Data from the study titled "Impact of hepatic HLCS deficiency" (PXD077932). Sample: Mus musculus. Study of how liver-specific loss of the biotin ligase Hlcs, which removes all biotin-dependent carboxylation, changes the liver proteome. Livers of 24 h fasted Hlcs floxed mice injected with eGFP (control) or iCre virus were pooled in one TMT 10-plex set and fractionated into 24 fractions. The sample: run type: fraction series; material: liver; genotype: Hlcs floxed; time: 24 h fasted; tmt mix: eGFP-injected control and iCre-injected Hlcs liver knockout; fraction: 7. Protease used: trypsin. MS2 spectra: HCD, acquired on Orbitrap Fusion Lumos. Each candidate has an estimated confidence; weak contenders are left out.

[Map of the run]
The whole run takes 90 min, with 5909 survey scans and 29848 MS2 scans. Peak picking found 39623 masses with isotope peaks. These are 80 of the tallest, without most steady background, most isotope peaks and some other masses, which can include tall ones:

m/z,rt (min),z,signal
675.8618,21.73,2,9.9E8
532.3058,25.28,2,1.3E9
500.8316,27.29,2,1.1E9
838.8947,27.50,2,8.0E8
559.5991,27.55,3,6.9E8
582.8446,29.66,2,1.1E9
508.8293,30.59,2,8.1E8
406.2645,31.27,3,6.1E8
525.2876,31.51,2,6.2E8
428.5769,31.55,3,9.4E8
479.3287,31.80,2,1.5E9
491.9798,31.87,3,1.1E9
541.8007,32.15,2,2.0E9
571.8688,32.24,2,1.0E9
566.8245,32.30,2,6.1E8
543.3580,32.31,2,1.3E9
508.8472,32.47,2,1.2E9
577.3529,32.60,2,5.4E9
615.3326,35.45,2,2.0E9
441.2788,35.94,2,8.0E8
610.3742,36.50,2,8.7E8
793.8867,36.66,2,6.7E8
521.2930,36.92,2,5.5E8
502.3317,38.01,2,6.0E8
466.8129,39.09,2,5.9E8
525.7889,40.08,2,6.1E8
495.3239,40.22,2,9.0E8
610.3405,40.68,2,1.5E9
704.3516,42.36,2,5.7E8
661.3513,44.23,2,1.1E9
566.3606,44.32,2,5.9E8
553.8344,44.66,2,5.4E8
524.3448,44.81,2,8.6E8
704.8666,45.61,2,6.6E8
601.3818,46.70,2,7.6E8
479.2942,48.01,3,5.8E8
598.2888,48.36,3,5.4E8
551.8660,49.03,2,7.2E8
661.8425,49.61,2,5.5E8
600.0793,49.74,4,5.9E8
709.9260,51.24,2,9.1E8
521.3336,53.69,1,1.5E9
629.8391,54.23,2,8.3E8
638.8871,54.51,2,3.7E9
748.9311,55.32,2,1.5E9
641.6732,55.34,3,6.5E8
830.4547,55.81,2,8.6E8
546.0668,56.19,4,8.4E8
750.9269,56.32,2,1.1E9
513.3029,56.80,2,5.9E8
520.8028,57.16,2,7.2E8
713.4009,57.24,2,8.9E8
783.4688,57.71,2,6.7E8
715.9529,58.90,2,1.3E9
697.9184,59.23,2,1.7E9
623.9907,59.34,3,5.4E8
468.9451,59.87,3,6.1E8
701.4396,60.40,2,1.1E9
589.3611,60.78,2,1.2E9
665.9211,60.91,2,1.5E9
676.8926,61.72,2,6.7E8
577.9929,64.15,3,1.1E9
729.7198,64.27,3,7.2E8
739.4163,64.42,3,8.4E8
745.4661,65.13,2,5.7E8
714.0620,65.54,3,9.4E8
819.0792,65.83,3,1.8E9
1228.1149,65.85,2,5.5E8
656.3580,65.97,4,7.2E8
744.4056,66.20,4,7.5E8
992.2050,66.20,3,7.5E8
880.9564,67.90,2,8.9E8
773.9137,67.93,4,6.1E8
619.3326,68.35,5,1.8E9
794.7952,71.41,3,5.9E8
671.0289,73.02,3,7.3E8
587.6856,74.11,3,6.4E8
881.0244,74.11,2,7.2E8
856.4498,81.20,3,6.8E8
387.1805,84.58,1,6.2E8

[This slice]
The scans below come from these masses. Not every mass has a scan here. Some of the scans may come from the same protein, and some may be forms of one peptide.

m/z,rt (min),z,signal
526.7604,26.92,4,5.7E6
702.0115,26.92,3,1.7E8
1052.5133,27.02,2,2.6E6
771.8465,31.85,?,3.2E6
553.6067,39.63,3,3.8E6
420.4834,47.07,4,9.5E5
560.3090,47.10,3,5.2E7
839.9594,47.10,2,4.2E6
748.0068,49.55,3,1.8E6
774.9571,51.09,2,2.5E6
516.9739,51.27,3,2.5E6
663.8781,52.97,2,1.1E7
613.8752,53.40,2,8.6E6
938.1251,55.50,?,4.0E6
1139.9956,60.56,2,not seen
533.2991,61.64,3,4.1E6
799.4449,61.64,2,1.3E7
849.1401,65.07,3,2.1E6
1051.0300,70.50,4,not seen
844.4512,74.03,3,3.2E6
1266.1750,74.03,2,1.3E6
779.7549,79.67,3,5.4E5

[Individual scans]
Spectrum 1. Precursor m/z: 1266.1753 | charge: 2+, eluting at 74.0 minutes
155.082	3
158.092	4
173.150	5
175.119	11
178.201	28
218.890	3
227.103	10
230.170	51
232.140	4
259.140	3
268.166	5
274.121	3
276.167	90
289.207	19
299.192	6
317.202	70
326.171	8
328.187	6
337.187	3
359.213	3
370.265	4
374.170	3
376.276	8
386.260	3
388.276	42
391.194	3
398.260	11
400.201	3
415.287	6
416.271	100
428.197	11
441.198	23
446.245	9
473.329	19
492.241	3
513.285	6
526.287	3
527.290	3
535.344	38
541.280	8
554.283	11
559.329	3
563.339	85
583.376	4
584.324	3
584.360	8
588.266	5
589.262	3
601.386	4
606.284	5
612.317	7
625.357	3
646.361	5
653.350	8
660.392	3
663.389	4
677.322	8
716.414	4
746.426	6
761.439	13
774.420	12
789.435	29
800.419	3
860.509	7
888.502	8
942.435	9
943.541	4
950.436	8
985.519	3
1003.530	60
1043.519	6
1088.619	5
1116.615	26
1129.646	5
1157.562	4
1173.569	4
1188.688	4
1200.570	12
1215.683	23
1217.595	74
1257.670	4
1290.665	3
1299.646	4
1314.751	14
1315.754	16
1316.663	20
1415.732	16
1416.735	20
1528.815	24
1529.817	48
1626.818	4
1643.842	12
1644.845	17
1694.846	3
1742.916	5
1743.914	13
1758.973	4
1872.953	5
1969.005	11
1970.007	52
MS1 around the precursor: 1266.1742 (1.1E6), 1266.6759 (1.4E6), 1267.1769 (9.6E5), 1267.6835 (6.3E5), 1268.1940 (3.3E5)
Match: [TMT6plex]-SVFPEVDIVVPGIC[Carbamidomethyl]IANTDTR
Reliability: 99%
Close rivals: nothing close
What each peak is:
155.082,internal PG
158.092,y1-NH3+
175.119,y1+
227.103,internal PE
230.170,whole tag
259.140,y2-NH3+
268.166,internal PGI
274.121,internal IC[Carbamidomethyl]
276.167,y2+
289.207,a1+
317.202,b1+
326.171,internal PEV
328.187,internal VDI
374.170,y3-NH3+
388.276,a2+
391.194,y3+
398.260,b2-H2O+
416.271,b2+
428.197,internal PGIC[Carbamidomethyl]
441.198,internal PEVD
492.241,y4+
535.344,a3+
541.280,internal PGIC[Carbamidomethyl]I
554.283,internal PEVDI
563.339,b3+
589.262,y5-NH3+
606.284,y5+
612.317,internal PGIC[Carbamidomethyl]IA
653.350,internal PEVDIV
660.392,b4+
677.322,y6+
761.439,a5+
789.435,b5+
860.509,a6+
888.502,b6+
950.436,y8+
985.519,b7-H2O+
1003.530,b7+
1088.619,a8+
1116.615,b8+
1200.570,y11-NH3+
1215.683,b9+
1217.595,y11+
1257.670,p-NH3++
1299.646,y12-NH3+
1314.751,b10+
1315.754,b10+ 13C
1316.663,y12+
1415.732,y13+
1416.735,y13+ 13C
1528.815,y14+
1626.818,y15-NH3+
1643.842,y15+
1644.845,y15+ 13C
1742.916,y16+
1969.005,y18+

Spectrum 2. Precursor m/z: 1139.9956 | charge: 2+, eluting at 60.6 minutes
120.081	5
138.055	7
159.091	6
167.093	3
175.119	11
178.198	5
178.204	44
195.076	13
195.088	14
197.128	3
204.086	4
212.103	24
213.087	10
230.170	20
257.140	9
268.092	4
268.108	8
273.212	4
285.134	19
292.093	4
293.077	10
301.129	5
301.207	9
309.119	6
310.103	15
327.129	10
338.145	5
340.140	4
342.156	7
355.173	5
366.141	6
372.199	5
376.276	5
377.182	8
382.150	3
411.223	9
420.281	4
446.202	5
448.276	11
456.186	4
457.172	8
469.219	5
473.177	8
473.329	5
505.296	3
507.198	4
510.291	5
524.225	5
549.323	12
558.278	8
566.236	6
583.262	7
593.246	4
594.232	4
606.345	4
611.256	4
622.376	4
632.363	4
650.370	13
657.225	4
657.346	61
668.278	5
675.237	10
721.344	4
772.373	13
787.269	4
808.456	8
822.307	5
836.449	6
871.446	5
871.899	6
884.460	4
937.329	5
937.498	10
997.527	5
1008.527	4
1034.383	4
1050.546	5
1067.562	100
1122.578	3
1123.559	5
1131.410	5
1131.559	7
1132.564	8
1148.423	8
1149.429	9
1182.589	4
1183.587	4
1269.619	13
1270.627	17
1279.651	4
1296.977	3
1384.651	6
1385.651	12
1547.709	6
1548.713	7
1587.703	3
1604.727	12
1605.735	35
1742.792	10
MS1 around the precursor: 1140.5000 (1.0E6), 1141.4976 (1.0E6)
Match: NPDFHGYDSDPVVDVWNM[Oxidation]R
Reliability: 75%
Close rivals: other [25%]
What each peak is:
120.081,immonium F
159.091,immonium W
175.119,y1+
195.076,b2-NH3+
212.103,b2+
309.119,b3-H2O+
310.103,b3-NH3+
327.129,b3+
372.199,y3-CH4SO+
456.186,b4-H2O+
457.172,b4-NH3+
558.278,y4-CH4SO+
583.262,a5+
593.246,b5-H2O+
594.232,b5-NH3+
611.256,b5+
657.346,y5-CH4SO+
668.278,b6+
721.344,y5+
772.373,y6-CH4SO+
871.446,y7-CH4SO+
1067.562,y9-CH4SO+
1131.410,b10-NH3+
1131.559,y9+
1132.564,y9+ 13C
1148.423,b10+
1149.429,b10+ 13C
1182.589,y10-CH4SO+
1183.587,y10-CH4SO+ 13C
1269.619,y11-CH4SO+
1270.627,y11-CH4SO+ 13C
1384.651,y12-CH4SO+
1547.709,y13-CH4SO+
1548.713,y13-CH4SO+ 13C
1604.727,y14-CH4SO+

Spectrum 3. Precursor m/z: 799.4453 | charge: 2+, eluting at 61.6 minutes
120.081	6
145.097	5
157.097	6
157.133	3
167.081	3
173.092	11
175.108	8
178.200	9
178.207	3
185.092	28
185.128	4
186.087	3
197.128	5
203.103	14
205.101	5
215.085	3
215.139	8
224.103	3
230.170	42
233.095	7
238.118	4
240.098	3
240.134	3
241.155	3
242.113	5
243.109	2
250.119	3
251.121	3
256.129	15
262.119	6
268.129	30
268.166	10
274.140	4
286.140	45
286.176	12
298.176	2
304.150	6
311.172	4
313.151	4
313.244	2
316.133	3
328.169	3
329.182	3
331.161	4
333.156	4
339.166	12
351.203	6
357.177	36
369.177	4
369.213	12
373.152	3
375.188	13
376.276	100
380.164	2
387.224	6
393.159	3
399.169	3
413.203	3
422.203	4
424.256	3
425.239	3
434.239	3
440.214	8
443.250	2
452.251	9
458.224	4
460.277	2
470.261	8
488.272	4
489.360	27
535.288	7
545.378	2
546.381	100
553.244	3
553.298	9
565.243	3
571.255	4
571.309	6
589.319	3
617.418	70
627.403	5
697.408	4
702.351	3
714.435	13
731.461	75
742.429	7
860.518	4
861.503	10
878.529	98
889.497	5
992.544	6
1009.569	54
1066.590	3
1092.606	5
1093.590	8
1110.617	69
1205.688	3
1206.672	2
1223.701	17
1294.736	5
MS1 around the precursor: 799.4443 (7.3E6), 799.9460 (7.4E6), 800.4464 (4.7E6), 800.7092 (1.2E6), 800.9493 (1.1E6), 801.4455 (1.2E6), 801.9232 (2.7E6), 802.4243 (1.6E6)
Match: TTTALTMFNAGIK[TMT6plex]
Reliability: 99%
Close rivals: nothing close
What each peak is:
120.081,immonium F
145.097,internal TA-CO
157.133,internal AL-CO
173.092,internal TA
175.108,a2+
185.092,b2-H2O+
185.128,internal AL
186.087,internal NA
197.128,internal LT-H2O
203.103,b2+
205.101,internal TM-CO
215.085,internal TM-H2O
215.139,internal LT
230.170,whole tag
233.095,internal TM
243.109,internal NAG
256.129,internal TTA-H2O
262.119,internal FN
268.166,internal TAL-H2O
274.140,internal TTA
286.140,b3-H2O+
286.176,internal TAL
304.150,b3+
333.156,internal FNA
357.177,b4-H2O+
375.188,b4+
376.276,y1+
380.164,internal TMF
387.224,internal TTAL
393.159,internal MFN
460.277,a5+
470.261,b5-H2O+
488.272,b5+
489.360,y2+
546.381,y3+
571.309,b6-H2O+
589.319,b6+
617.418,y4+
702.351,b7-H2O+
714.435,y5-NH3+
731.461,y5+
861.503,y6-NH3+
878.529,y6+
992.544,y7-NH3+
1009.569,y7+
1092.606,y8-H2O+
1093.590,y8-NH3+
1110.617,y8+
1205.688,y9-H2O+
1206.672,y9-NH3+
1223.701,y9+
1294.736,y10+

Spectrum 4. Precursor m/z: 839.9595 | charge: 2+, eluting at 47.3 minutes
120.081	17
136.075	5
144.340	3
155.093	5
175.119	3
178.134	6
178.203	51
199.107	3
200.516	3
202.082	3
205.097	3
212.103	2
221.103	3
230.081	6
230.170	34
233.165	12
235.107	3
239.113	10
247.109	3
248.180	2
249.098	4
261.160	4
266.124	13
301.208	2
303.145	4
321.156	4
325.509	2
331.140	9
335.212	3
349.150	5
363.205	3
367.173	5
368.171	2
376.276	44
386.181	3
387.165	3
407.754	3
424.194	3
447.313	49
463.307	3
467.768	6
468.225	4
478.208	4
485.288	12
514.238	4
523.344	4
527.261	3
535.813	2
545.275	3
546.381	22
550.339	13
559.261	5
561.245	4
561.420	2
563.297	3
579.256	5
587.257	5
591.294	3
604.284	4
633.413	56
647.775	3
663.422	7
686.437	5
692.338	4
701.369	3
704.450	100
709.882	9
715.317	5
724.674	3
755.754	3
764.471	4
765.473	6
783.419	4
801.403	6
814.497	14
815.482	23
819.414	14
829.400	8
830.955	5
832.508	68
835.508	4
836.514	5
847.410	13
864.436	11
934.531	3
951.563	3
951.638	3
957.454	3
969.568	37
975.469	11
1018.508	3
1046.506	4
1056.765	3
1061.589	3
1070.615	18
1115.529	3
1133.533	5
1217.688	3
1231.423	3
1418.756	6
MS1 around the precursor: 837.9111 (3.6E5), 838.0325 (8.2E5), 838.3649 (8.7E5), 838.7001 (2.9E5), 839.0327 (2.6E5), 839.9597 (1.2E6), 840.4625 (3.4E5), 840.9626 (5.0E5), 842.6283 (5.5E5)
Match: LFGGSFTHQASVAK[TMT6plex]
Reliability: 99%
Close rivals: nothing close
What each peak is:
120.081,immonium F
202.082,internal GGS
205.097,internal FG
221.103,internal TH-H2O
230.170,whole tag
233.165,a2+
235.107,internal SF
239.113,internal TH
261.160,b2+
266.124,internal HQ
349.150,internal FGGS
367.173,internal THQ
368.171,internal FTH-H2O
376.276,y1+
386.181,internal FTH
424.194,internal HQAS
447.313,y2+
485.288,y7++
514.238,internal FTHQ
535.813,y8++
546.381,y3+
591.294,b6-H2O+
633.413,y4+
686.437,y5-H2O+
692.338,b7-H2O+
701.369,y12-NH3++
704.450,y5+
709.882,y12++
783.419,y13++
814.497,y6-H2O+
815.482,y6-NH3+
819.414,a8+
829.400,b8-H2O+
830.955,p-H2O++
832.508,y6+
847.410,b8+
951.563,y7-H2O+
957.454,b9-H2O+
969.568,y7+
975.469,b9+
1018.508,a10+
1046.506,b10+
1070.615,y8+
1115.529,b11-H2O+
1133.533,b11+
1217.688,y9+
1418.756,y12+

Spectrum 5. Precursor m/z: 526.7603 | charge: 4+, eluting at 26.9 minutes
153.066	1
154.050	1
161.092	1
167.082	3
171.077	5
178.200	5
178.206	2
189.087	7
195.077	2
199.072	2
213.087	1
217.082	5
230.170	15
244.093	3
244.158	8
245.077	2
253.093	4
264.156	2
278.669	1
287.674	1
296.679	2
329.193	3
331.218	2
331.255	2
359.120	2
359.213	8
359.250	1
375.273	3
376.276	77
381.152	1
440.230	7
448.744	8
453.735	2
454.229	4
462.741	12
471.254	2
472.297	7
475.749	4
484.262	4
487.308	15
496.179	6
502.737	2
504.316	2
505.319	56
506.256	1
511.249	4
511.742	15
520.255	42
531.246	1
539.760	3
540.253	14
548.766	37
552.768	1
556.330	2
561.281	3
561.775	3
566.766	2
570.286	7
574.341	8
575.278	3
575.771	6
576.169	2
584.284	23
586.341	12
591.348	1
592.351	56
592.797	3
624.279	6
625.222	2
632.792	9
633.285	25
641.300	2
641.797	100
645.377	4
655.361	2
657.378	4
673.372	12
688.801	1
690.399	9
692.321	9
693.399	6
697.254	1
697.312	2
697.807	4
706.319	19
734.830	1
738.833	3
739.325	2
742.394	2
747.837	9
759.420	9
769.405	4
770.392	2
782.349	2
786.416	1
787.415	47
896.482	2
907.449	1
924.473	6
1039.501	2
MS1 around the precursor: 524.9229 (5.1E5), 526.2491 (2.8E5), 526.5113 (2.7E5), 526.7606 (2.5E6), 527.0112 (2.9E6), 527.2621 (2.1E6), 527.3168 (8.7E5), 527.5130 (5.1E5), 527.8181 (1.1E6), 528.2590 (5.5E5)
Match: [TMT6plex]-ELNSNHDGADETSEK[TMT6plex]
Reliability: 99%
Close rivals: nothing close
What each peak is:
161.092,internal TS-CO
171.077,internal TS-H2O
189.087,internal TS
199.072,internal SE-H2O
217.082,internal SE
230.170,whole tag
244.093,internal DGA
244.158,y2-H2O++
245.077,internal DE
253.093,internal HD
287.674,y3-H2O++
296.679,y3++
331.218,a1+
359.120,internal DGAD
359.213,b1+
359.250,y1-NH3+
376.276,y1+
381.152,internal HDGA
453.735,b6-H2O++
454.229,b6-NH3++
462.741,b6++
472.297,b2+
487.308,y2-H2O+
505.319,y2+
511.249,b7-H2O++
511.742,b7-NH3++
520.255,b7++
539.760,b8-H2O++
540.253,b8-NH3++
548.766,b8++
574.341,y3-H2O+
575.278,b9-H2O++
575.771,b9-NH3++
584.284,b9++
586.341,b3+
592.351,y3+
632.792,b10-H2O++
633.285,b10-NH3++
641.797,b10++
645.377,a4+
655.361,b4-H2O+
673.372,b4+
693.399,y4+
697.312,b11-H2O++
697.807,b11-NH3++
706.319,b11++
747.837,b12-H2O++
759.420,a5+
769.405,b5-H2O+
770.392,b5-NH3+
787.415,b5+
896.482,a6+
907.449,b6-NH3+
924.473,b6+
1039.501,b7+

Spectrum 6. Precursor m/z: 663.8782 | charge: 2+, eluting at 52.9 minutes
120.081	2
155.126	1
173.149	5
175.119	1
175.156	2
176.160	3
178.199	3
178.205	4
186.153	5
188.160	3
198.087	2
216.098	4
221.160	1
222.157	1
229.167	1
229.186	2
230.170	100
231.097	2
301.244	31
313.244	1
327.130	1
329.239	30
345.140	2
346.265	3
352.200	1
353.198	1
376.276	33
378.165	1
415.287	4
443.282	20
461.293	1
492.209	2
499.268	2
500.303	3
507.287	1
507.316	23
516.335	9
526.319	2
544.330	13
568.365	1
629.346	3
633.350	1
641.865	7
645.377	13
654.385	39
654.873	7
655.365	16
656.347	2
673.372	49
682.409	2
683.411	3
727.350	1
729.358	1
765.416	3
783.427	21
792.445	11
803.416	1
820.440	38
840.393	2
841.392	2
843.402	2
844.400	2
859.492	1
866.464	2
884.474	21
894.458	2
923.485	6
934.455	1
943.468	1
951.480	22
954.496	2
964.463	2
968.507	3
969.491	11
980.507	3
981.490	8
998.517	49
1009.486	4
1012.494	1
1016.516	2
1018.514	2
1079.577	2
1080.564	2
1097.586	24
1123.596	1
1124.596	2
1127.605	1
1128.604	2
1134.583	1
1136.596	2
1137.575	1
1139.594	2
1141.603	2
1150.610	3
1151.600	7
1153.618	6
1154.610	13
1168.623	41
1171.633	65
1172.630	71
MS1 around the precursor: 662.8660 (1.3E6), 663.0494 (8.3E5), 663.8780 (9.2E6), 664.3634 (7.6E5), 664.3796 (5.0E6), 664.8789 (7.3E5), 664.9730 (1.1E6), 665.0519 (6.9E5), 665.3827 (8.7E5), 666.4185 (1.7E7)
Match: [TMT6plex]-VNTEFMK[TMT6plex]
Reliability: 99%
Close rivals: nothing close
What each peak is:
120.081,immonium F
198.087,internal NT-H2O
216.098,internal NT
230.170,whole tag
231.097,internal TE
301.244,a1+
327.130,internal NTE-H2O
329.239,b1+
345.140,internal NTE
376.276,y1+
378.165,internal TEF
415.287,a2+
443.282,b2+
492.209,internal NTEF
507.316,y2+
516.335,a3+
526.319,b3-H2O+
544.330,b3+
645.377,a4+
654.385,y3+
654.873,p-H2O++
655.365,p-NH3++
656.347,b4-NH3+
673.372,b4+
765.416,y4-H2O+
783.427,y4+
792.445,a5+
803.416,b5-NH3+
820.440,b5+
866.464,y5-H2O+
884.474,y5+
923.485,a6+
934.455,b6-NH3+
951.480,b6+
980.507,y6-H2O+
981.490,y6-NH3+
998.517,y6+

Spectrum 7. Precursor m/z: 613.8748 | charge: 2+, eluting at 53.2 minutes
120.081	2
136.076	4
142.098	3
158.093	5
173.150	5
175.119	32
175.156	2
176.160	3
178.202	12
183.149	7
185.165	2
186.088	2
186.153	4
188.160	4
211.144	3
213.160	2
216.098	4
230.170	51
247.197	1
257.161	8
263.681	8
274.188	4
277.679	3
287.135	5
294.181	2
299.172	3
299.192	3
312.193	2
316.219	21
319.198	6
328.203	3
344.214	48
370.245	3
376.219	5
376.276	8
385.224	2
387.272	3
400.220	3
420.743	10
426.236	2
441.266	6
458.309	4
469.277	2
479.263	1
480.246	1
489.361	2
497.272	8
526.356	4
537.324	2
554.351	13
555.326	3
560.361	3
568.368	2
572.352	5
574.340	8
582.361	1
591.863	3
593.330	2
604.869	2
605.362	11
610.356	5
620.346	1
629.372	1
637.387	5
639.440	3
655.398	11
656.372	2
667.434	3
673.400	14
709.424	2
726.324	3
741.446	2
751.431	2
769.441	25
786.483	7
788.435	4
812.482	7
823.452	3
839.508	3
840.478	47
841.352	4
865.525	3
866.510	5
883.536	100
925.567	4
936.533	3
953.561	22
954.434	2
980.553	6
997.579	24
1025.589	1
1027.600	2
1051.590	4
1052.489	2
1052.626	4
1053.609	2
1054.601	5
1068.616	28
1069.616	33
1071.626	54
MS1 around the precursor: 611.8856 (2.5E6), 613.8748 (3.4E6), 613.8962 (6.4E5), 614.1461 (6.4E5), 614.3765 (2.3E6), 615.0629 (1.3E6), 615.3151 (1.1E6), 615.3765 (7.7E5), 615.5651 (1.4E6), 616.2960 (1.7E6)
Match: [TMT6plex]-NPITNALVR
Reliability: 99%
Close rivals: nothing close
What each peak is:
158.093,y1-NH3+
175.119,y1+
183.149,internal PI-CO
185.165,internal LV-CO
186.088,internal NA
211.144,internal PI
213.160,internal LV
216.098,internal TN
230.170,whole tag
257.161,y2-NH3+
274.188,y2+
287.135,internal TNA
294.181,internal PIT-H2O
299.172,internal NAL
312.193,internal PIT
316.219,a1+
344.214,b1+
370.245,y3-NH3+
387.272,y3+
400.220,internal ITNA
426.236,internal PITN
441.266,b2+
458.309,y4+
497.272,internal PITNA
526.356,a3+
537.324,b3-NH3+
554.351,b3+
555.326,y5-NH3+
572.352,y5+
604.869,p-H2O++
605.362,p-NH3++
610.356,internal PITNAL
637.387,b4-H2O+
655.398,b4+
656.372,y6-NH3+
673.400,y6+
741.446,a5+
751.431,b5-H2O+
769.441,b5+
786.483,y7+
812.482,a6+
823.452,b6-NH3+
840.478,b6+
865.525,y8-H2O+
866.510,y8-NH3+
883.536,y8+
925.567,a7+
936.533,b7-NH3+
953.561,b7+
1052.626,b8+

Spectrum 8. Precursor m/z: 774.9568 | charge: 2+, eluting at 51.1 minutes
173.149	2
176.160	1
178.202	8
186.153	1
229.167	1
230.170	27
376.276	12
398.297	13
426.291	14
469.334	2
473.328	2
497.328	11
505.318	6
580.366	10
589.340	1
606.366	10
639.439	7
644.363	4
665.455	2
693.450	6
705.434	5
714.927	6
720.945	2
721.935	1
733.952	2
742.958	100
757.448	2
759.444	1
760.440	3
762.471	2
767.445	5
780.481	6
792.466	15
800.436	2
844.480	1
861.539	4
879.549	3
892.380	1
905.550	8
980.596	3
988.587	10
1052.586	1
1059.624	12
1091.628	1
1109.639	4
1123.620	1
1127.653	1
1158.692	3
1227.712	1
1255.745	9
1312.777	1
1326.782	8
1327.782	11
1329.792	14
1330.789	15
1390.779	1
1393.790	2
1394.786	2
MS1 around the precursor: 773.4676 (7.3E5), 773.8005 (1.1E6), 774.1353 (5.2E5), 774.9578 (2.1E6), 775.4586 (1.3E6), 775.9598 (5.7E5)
Match: [TMT6plex]-PVAM[Oxidation]ISVTEK[TMT6plex]
Reliability: 99%
Close rivals: nothing close
What each peak is:
230.170,whole tag
376.276,y1+
398.297,a2+
426.291,b2+
469.334,a3+
497.328,b3+
505.318,y2+
580.366,b4-CH4SO+
589.340,y3-NH3+
606.366,y3+
644.363,b4+
693.450,b5-CH4SO+
705.434,y4+
742.958,p-CH4SO++
757.448,b5+
780.481,b6-CH4SO+
792.466,y5+
844.480,b6+
879.549,b7-CH4SO+
905.550,y6+
980.596,b8-CH4SO+
988.587,y7-CH4SO+
1052.586,y7+
1059.624,y8-CH4SO+
1109.639,b9-CH4SO+
1123.620,y8+
1158.692,y9-CH4SO+

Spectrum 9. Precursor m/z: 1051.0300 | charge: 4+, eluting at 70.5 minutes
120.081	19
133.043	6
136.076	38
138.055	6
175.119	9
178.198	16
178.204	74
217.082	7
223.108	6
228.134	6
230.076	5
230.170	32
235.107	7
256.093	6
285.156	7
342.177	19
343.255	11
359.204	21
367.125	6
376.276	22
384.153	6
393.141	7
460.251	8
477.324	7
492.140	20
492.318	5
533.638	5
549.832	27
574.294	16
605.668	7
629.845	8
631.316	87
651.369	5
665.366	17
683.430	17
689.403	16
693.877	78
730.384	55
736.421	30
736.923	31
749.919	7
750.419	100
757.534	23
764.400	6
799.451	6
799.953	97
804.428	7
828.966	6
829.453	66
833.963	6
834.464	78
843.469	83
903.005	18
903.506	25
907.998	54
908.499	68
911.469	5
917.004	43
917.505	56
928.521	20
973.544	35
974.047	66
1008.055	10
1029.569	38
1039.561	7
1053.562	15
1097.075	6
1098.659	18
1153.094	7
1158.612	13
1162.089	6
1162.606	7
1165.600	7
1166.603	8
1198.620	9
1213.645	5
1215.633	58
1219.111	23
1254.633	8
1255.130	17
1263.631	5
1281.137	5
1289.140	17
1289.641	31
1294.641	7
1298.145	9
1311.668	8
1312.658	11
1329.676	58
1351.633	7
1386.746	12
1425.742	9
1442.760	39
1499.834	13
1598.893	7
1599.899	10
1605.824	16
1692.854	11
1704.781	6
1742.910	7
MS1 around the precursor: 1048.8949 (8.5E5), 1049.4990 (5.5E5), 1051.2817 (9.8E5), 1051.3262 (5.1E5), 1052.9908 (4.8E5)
Match: [TMT6plex]-LGK[TMT6plex]PEDC[Carbamidomethyl]AGIVSFLC[Carbamidomethyl]SEDASYINGETVVVGGGTPSR isolated at M+1
Reliability: 99%
Close rivals: nothing close
What each peak is:
120.081,immonium F
133.043,immonium C(cam)
136.076,immonium Y
175.119,y1+
217.082,internal SE
228.134,internal IN
230.170,whole tag
235.107,internal SF
285.156,internal ING
342.177,y3-NH3+
343.255,b1+
359.204,y3+
460.251,y4+
492.140,internal C[Carbamidomethyl]SED
492.318,b5++
549.832,b6++
574.294,y6+
629.845,b7++
631.316,y7+
665.366,b8++
693.877,b9++
730.384,y8+
750.419,b10++
757.534,b3+
799.953,b11++
829.453,y9+
834.464,b12-H2O++
843.469,b12++
907.998,b13-H2O++
908.499,b13-H2O++ 13C
917.004,b13++
917.505,b13++ 13C
928.521,y10+
973.544,b14++
974.047,b14++ 13C
1029.569,y11+
1053.562,b15++
1097.075,b16++
1098.659,b6+
1153.094,b17-NH3++
1158.612,y12+
1215.633,y13+
1219.111,b18++
1254.633,b19++
1255.130,b19++ 13C
1289.140,b20-H2O++
1289.641,b20-NH3++
1298.145,b20++
1311.668,y14-H2O+
1312.658,y14-NH3+
1329.676,y14+
1386.746,b9+
1425.742,y15-NH3+
1442.760,y15+
1499.834,b10+
1598.893,b11+
1599.899,b11+ 13C
1605.824,y16+
1692.854,y17+

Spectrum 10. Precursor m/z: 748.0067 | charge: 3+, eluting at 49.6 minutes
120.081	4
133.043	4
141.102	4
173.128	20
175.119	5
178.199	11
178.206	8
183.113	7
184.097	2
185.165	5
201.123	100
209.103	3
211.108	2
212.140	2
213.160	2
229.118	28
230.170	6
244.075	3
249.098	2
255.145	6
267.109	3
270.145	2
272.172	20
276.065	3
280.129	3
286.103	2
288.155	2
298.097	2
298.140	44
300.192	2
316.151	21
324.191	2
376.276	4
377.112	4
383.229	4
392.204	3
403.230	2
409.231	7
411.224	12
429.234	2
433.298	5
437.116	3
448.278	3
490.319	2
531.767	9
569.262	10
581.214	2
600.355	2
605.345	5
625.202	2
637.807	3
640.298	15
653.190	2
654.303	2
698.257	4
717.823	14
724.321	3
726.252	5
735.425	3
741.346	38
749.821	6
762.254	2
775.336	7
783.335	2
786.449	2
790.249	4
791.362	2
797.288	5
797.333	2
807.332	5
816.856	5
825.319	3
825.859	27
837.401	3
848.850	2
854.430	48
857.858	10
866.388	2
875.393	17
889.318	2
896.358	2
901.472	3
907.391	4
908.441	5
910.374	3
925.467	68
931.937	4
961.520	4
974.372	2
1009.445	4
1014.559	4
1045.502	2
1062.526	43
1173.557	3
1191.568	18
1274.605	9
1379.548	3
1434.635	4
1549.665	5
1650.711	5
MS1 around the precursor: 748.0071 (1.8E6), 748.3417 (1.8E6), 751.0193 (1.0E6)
Match: DLSLVTDC[Carbamidomethyl]M[Oxidation]EHALTAC[Carbamidomethyl]HPR
Reliability: 99%
Close rivals: nothing close
What each peak is:
133.043,immonium C(cam)
175.119,y1+
185.165,internal LV-CO
201.123,a2+
209.103,internal HA
211.108,b2-H2O+
213.160,internal LV
229.118,b2+
249.098,internal EH-H2O
255.145,y2-NH3+
267.109,internal EH
272.172,y2+
276.065,internal DC[Carbamidomethyl]
288.155,a3+
298.097,internal C[Carbamidomethyl]H
298.140,b3-H2O+
300.192,internal SLV
316.151,b3+
377.112,internal TDC[Carbamidomethyl]
392.204,y3-NH3+
409.231,y3+
411.224,b4-H2O+
429.234,b4+
437.116,internal C[Carbamidomethyl]M[Oxidation]E
531.767,y9++
569.262,y4+
640.298,y5+
717.823,y12-CH4SO++
724.321,y6-NH3+
741.346,y6+
749.821,y12++
775.336,y13-CH4SO++
807.332,y13++
825.859,y14-CH4SO++
837.401,y7-NH3+
848.850,y14-H2O++
854.430,y7+
857.858,y14++
875.393,y15-CH4SO++
907.391,y15++
908.441,y8-NH3+
925.467,y8+
1045.502,y9-NH3+
1062.526,y9+
1173.557,y10-H2O+
1191.568,y10+
1274.605,y11-CH4SO+
1434.635,y12-CH4SO+
1549.665,y13-CH4SO+
1650.711,y14-CH4SO+

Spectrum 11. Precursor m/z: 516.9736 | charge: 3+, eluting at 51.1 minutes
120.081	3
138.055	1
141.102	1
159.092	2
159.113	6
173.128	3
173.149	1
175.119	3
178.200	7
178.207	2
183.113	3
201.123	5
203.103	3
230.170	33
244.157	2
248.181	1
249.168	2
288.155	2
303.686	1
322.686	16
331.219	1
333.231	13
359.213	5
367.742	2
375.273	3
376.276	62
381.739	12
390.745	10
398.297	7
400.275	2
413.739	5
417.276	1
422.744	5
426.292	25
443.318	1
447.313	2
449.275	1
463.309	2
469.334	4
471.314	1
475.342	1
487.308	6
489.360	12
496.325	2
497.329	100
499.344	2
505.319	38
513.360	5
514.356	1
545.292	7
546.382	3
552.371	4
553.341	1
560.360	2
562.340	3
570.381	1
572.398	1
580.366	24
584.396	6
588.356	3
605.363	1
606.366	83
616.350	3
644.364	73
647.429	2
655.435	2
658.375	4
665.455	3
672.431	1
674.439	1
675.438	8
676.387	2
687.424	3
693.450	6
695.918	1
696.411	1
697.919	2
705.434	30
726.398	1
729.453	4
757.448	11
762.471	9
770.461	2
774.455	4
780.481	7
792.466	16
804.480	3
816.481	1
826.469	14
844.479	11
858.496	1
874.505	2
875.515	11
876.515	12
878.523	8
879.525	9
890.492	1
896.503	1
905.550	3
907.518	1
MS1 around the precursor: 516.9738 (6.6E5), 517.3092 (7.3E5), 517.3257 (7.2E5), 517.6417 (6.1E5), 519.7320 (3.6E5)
Same neutral mass as scan 8, in a different charge state and at about the same time. The peaks in common include that scan's b5+, b6+, y1+, y2+, y3+, y4+, y5+ and y6+.
Match: [TMT6plex]-PVAM[Oxidation]ISVTEK[TMT6plex]
Reliability: 99%
Close rivals: nothing close
What each peak is:
173.128,internal IS-CO
183.113,internal IS-H2O
201.123,internal IS
230.170,whole tag
244.157,y2-H2O++
288.155,internal SVT
303.686,y3++
376.276,y1+
398.297,a2+
426.292,b2+
469.334,a3+
487.308,y2-H2O+
497.329,b3+
505.319,y2+
580.366,b4-CH4SO+
588.356,y3-H2O+
606.366,y3+
644.364,b4+
687.424,y4-H2O+
693.450,b5-CH4SO+
705.434,y4+
729.453,a5+
757.448,b5+
774.455,y5-H2O+
780.481,b6-CH4SO+
792.466,y5+
816.481,a6+
826.469,b6-H2O+
844.479,b6+
905.550,y6+

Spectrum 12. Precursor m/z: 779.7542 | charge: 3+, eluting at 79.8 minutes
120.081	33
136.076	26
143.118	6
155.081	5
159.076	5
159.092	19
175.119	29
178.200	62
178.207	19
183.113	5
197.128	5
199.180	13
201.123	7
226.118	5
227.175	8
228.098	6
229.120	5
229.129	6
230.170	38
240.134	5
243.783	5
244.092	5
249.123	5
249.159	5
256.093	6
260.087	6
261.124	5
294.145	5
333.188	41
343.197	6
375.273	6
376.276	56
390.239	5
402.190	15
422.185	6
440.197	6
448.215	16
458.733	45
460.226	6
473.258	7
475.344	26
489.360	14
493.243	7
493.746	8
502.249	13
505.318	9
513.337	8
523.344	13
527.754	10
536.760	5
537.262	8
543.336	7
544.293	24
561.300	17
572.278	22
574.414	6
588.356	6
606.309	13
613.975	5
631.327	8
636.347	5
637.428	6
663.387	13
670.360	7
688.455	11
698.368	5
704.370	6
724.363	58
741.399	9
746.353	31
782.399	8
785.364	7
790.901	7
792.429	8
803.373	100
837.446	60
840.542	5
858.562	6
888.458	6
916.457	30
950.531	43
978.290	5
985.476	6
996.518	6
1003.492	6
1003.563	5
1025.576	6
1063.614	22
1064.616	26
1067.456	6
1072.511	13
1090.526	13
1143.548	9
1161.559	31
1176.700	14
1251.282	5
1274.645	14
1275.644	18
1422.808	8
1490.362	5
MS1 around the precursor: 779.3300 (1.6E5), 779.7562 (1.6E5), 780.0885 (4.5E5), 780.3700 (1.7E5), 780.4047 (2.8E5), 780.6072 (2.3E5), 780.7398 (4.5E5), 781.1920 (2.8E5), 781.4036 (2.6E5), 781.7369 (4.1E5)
Match: [TMT6plex]-DQASDGLSSALLILYLDSAR
Reliability: 99%
Close rivals: nothing close
What each peak is:
136.076,immonium Y
159.076,internal AS
175.119,y1+
183.113,internal LS-H2O
199.180,internal LL-CO
201.123,internal LS
227.175,internal LL
229.120,internal LD
229.129,y2-NH3+
230.170,whole tag
260.087,internal SDG
333.188,y3+
390.239,internal ILY
448.215,y4+
473.258,b2+
544.293,b3+
561.300,y5+
631.327,b4+
724.363,y6+
746.353,b5+
785.364,b6-H2O+
803.373,b6+
837.446,y7+
888.458,a7+
916.457,b7+
950.531,y8+
985.476,b8-H2O+
1003.492,b8+
1063.614,y9+
1064.616,y9+ 13C
1072.511,b9-H2O+
1090.526,b9+
1143.548,b10-H2O+
1161.559,b10+
1176.700,y10+
1274.645,b11+
1275.644,b11+ 13C

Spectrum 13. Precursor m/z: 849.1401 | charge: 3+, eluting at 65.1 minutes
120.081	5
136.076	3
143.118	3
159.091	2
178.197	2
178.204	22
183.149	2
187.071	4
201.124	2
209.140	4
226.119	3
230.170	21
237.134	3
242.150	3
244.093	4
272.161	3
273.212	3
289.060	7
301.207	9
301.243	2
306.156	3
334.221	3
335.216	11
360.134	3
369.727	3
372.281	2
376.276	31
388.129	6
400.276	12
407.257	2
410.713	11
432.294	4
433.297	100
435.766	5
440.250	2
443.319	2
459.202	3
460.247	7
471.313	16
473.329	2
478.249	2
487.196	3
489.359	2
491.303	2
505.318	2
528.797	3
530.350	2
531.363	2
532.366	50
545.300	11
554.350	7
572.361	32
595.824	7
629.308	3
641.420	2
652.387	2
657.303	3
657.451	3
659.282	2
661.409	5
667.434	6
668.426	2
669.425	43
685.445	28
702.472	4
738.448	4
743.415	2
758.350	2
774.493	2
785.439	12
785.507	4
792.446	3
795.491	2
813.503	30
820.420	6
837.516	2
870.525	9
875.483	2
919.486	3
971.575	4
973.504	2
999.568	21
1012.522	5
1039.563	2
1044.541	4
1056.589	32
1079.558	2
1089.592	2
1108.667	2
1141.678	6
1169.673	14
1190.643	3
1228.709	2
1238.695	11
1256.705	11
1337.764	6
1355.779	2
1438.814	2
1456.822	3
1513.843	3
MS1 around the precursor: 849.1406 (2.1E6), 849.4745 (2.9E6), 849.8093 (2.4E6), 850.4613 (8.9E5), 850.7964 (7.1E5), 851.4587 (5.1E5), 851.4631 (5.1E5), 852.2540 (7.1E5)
Match: [TMT6plex]-AVATLQGEGLSVTGIVC[Trioxidation]HVGK[TMT6plex]
Reliability: 90%
Close rivals: nothing close
What each peak is:
187.071,internal GE
201.124,internal LS
209.140,internal HV-CO
230.170,whole tag
237.134,internal HV
242.150,internal LQ
244.093,internal GEG
272.161,internal VAT
273.212,a1+
289.060,internal C[Trioxidation]H
301.207,b1+
335.216,y4++
372.281,a2+
376.276,y1+
388.129,internal VC[Trioxidation]H
400.276,b2+
410.713,y5++
433.297,y2+
443.319,a3+
460.247,y6++
471.313,b3+
487.196,internal VC[Trioxidation]HV
532.366,y3+
545.300,y8++
554.350,b4-H2O+
572.361,b4+
595.824,y9++
657.451,a5+
667.434,b5-H2O+
669.425,y4+
685.445,b5+
785.507,a6+
795.491,b6-H2O+
813.503,b6+
820.420,y5+
870.525,b7+
919.486,y6+
971.575,a8+
999.568,b8+
1039.563,b9-NH3+
1056.589,b9+
1089.592,y8+
1141.678,a10+
1169.673,b10+
1190.643,y9+
1228.709,a11+
1238.695,b11-H2O+
1256.705,b11+
1337.764,b12-H2O+
1355.779,b12+
1438.814,b13-H2O+
1456.822,b13+
1513.843,b14+

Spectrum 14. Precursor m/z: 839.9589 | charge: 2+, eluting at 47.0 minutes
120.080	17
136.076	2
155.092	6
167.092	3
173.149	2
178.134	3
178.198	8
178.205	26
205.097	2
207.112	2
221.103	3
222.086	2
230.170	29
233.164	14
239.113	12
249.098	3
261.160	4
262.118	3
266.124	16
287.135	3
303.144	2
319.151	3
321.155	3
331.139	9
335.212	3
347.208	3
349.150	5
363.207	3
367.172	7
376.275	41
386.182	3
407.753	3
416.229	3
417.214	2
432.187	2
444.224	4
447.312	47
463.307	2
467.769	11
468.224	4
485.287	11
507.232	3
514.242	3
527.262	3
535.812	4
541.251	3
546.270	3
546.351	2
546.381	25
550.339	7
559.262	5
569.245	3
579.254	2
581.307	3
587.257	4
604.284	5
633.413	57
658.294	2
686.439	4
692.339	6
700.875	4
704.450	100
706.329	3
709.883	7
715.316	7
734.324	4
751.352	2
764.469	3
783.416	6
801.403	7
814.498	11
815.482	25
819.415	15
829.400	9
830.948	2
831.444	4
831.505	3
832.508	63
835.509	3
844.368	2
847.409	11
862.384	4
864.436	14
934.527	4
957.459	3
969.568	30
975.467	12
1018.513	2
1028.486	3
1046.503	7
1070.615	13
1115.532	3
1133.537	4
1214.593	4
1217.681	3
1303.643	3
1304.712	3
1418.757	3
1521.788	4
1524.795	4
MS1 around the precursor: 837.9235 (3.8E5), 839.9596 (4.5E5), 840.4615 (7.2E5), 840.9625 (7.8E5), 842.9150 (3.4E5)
Same precursor as scan 4 and at about the same time. Recurring here: scan 4's y7+, y7++, y8+, y8++, y9+, y12+, y12++ and y13++.
Match: LFGGSFTHQASVAK[TMT6plex]
Reliability: 99%
Close rivals: nothing close
What each peak is:
120.080,immonium F
205.097,internal FG
221.103,internal TH-H2O
230.170,whole tag
233.164,a2+
239.113,internal TH
261.160,b2+
262.118,internal FGG
266.124,internal HQ
287.135,internal QAS
349.150,internal FGGS
367.172,internal THQ
376.275,y1+
386.182,internal FTH
444.224,b5-H2O+
447.312,y2+
485.287,y7++
514.242,internal FTHQ
535.812,y8++
546.381,y3+
633.413,y4+
686.439,y5-H2O+
692.339,b7-H2O+
700.875,y12-H2O++
704.450,y5+
709.883,y12++
783.416,y13++
814.498,y6-H2O+
815.482,y6-NH3+
819.415,a8+
829.400,b8-H2O+
830.948,p-H2O++
831.444,p-NH3++
832.508,y6+
847.409,b8+
957.459,b9-H2O+
969.568,y7+
975.467,b9+
1018.513,a10+
1028.486,b10-H2O+
1046.503,b10+
1070.615,y8+
1115.532,b11-H2O+
1133.537,b11+
1214.593,b12-H2O+
1217.681,y9+
1303.643,b13+
1304.712,y10+
1418.757,y12+

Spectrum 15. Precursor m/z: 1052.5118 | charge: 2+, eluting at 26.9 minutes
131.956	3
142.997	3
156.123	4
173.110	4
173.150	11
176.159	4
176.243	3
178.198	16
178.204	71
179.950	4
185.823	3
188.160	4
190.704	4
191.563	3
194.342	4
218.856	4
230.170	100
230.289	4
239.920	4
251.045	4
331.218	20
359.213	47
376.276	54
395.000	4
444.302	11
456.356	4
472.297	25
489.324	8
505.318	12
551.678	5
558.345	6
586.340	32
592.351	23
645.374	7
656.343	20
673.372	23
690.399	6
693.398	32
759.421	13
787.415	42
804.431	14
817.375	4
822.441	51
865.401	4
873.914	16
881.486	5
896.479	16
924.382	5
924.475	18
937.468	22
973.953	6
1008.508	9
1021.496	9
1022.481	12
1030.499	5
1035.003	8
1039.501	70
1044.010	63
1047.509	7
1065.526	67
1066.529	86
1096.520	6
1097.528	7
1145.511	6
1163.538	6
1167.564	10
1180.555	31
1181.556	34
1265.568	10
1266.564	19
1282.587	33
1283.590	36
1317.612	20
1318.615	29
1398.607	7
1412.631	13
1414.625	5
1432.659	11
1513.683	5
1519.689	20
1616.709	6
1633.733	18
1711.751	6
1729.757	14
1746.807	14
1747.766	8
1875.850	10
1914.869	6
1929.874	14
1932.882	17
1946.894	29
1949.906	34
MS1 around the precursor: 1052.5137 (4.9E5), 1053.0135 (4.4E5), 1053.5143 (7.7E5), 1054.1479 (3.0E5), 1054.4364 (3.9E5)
The same neutral mass as scan 5, at another charge and at about the same time. Recurring here: that scan's b4+, b5+, b6+, b7+, y1+, y2+, y3+ and y4+.
Match: [TMT6plex]-ELNSNHDGADETSEK[TMT6plex]
Reliability: 99%
Close rivals: nothing close
What each peak is:
230.170,whole tag
331.218,a1+
359.213,b1+
376.276,y1+
444.302,a2+
472.297,b2+
505.318,y2+
558.345,a3+
586.340,b3+
592.351,y3+
645.374,a4+
656.343,b4-NH3+
673.372,b4+
693.398,y4+
759.421,a5+
787.415,b5+
804.431,y5-H2O+
822.441,y5+
896.479,a6+
924.475,b6+
937.468,y6+
1008.508,y7+
1021.496,b7-H2O+
1022.481,b7-NH3+
1039.501,b7+
1044.010,p-NH3++
1047.509,y8-H2O+
1065.526,y8+
1066.529,y8+ 13C
1096.520,b8+
1097.528,b8+ 13C
1163.538,y9-NH3+
1167.564,b9+
1180.555,y9+
1181.556,y9+ 13C
1265.568,b10-NH3+
1282.587,b10+
1283.590,b10+ 13C
1317.612,y10+
1318.615,y10+ 13C
1414.625,y11-NH3+

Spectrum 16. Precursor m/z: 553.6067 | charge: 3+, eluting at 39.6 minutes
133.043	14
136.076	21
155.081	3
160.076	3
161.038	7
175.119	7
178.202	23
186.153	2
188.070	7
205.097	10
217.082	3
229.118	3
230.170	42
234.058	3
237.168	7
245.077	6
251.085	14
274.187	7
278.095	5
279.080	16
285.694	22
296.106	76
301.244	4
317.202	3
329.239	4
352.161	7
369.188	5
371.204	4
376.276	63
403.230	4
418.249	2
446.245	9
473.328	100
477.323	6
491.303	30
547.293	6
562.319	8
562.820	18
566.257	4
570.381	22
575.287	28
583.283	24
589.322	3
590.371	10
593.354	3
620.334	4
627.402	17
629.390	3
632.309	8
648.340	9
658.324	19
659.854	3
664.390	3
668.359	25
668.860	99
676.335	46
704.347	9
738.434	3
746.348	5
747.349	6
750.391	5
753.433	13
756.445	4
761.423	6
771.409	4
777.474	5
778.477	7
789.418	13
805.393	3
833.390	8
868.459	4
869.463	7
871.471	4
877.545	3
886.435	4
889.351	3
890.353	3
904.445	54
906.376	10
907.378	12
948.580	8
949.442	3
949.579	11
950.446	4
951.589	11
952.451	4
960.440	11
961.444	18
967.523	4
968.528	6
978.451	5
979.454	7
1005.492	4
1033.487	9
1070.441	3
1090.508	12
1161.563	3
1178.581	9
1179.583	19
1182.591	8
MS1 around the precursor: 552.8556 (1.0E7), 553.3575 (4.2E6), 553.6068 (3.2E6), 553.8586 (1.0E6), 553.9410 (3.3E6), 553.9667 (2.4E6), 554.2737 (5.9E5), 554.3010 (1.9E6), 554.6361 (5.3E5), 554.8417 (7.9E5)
Match: C[Carbamidomethyl]YPDRVDYVDK[TMT6plex]
Reliability: 99%
Close rivals: nothing close
What each peak is:
133.043,a1+
136.076,immonium Y
230.170,whole tag
296.106,a2+
369.188,internal PDR
371.204,internal DRV
376.276,y1+
491.303,y2+
562.319,y7++
583.283,internal PDRVD
590.371,y3+
668.359,y9++
746.348,internal PDRVDY
753.433,y4+
868.459,y5+
889.351,b7-NH3+
890.353,b7-NH3+ 13C
906.376,b7+
967.523,y6+

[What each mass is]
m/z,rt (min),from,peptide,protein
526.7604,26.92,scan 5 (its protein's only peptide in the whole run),[TMT6plex]-ELNSNHDGADETSEK[TMT6plex],Set (rests on one peptide)
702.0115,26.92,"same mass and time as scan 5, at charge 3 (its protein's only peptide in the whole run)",[TMT6plex]-ELNSNHDGADETSEK[TMT6plex],Set (rests on one peptide)
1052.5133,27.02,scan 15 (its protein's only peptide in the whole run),[TMT6plex]-ELNSNHDGADETSEK[TMT6plex],Set (rests on one peptide)
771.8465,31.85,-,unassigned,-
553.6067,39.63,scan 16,C[Carbamidomethyl]YPDRVDYVDK[TMT6plex],Vps35
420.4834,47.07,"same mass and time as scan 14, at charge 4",LFGGSFTHQASVAK[TMT6plex],Tpp1
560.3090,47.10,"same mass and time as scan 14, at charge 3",LFGGSFTHQASVAK[TMT6plex],Tpp1
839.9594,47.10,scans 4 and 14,LFGGSFTHQASVAK[TMT6plex],Tpp1
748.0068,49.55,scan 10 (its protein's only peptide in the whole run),DLSLVTDC[Carbamidomethyl]M[Oxidation]EHALTAC[Carbamidomethyl]HPR,Rdh9 (rests on one peptide)
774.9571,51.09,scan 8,[TMT6plex]-PVAM[Oxidation]ISVTEK[TMT6plex],Pm20d1
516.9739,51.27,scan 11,[TMT6plex]-PVAM[Oxidation]ISVTEK[TMT6plex],Pm20d1
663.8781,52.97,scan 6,[TMT6plex]-VNTEFMK[TMT6plex],Tpp1
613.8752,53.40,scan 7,[TMT6plex]-NPITNALVR,Pm20d1
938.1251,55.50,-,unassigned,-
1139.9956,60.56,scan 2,NPDFHGYDSDPVVDVWNM[Oxidation]R (uncertain),"Ndufb11, if the peptide is right"
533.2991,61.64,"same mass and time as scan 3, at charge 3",TTTALTMFNAGIK[TMT6plex],Pm20d1
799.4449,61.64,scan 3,TTTALTMFNAGIK[TMT6plex],Pm20d1
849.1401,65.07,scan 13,[TMT6plex]-AVATLQGEGLSVTGIVC[Trioxidation]HVGK[TMT6plex],Dhrs4
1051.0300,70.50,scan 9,[TMT6plex]-LGK[TMT6plex]PEDC[Carbamidomethyl]AGIVSFLC[Carbamidomethyl]SEDASYINGETVVVGGGTPSR isolated at M+1,Dhrs4
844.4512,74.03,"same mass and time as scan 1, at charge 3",[TMT6plex]-SVFPEVDIVVPGIC[Carbamidomethyl]IANTDTR,Pm20d1
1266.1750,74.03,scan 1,[TMT6plex]-SVFPEVDIVVPGIC[Carbamidomethyl]IANTDTR,Pm20d1
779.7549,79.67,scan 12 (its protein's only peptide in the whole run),[TMT6plex]-DQASDGLSSALLILYLDSAR,Esyt2 (rests on one peptide)

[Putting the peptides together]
- Scans 1, 3, 7, 8 and 11: 4 peptides of N-fatty-acyl-amino acid synthase/hydrolase PM20D1 (Pm20d1, Q8C165). These scans cover residues 234-243, 328-349 and 419-439 of its 503 residues.
- Scans 4, 6 and 14: 2 peptides of Tripeptidyl-peptidase 1 (Tpp1, O89023). These scans cover residues 245-258 and 339-345 of its 562 residues.
- Scans 9 and 13: 2 peptides of Dehydrogenase/reductase SDR family member 4 (Dhrs4, Q99LB2). These scans cover residues 73-93 and 243-278 of its 279 residues.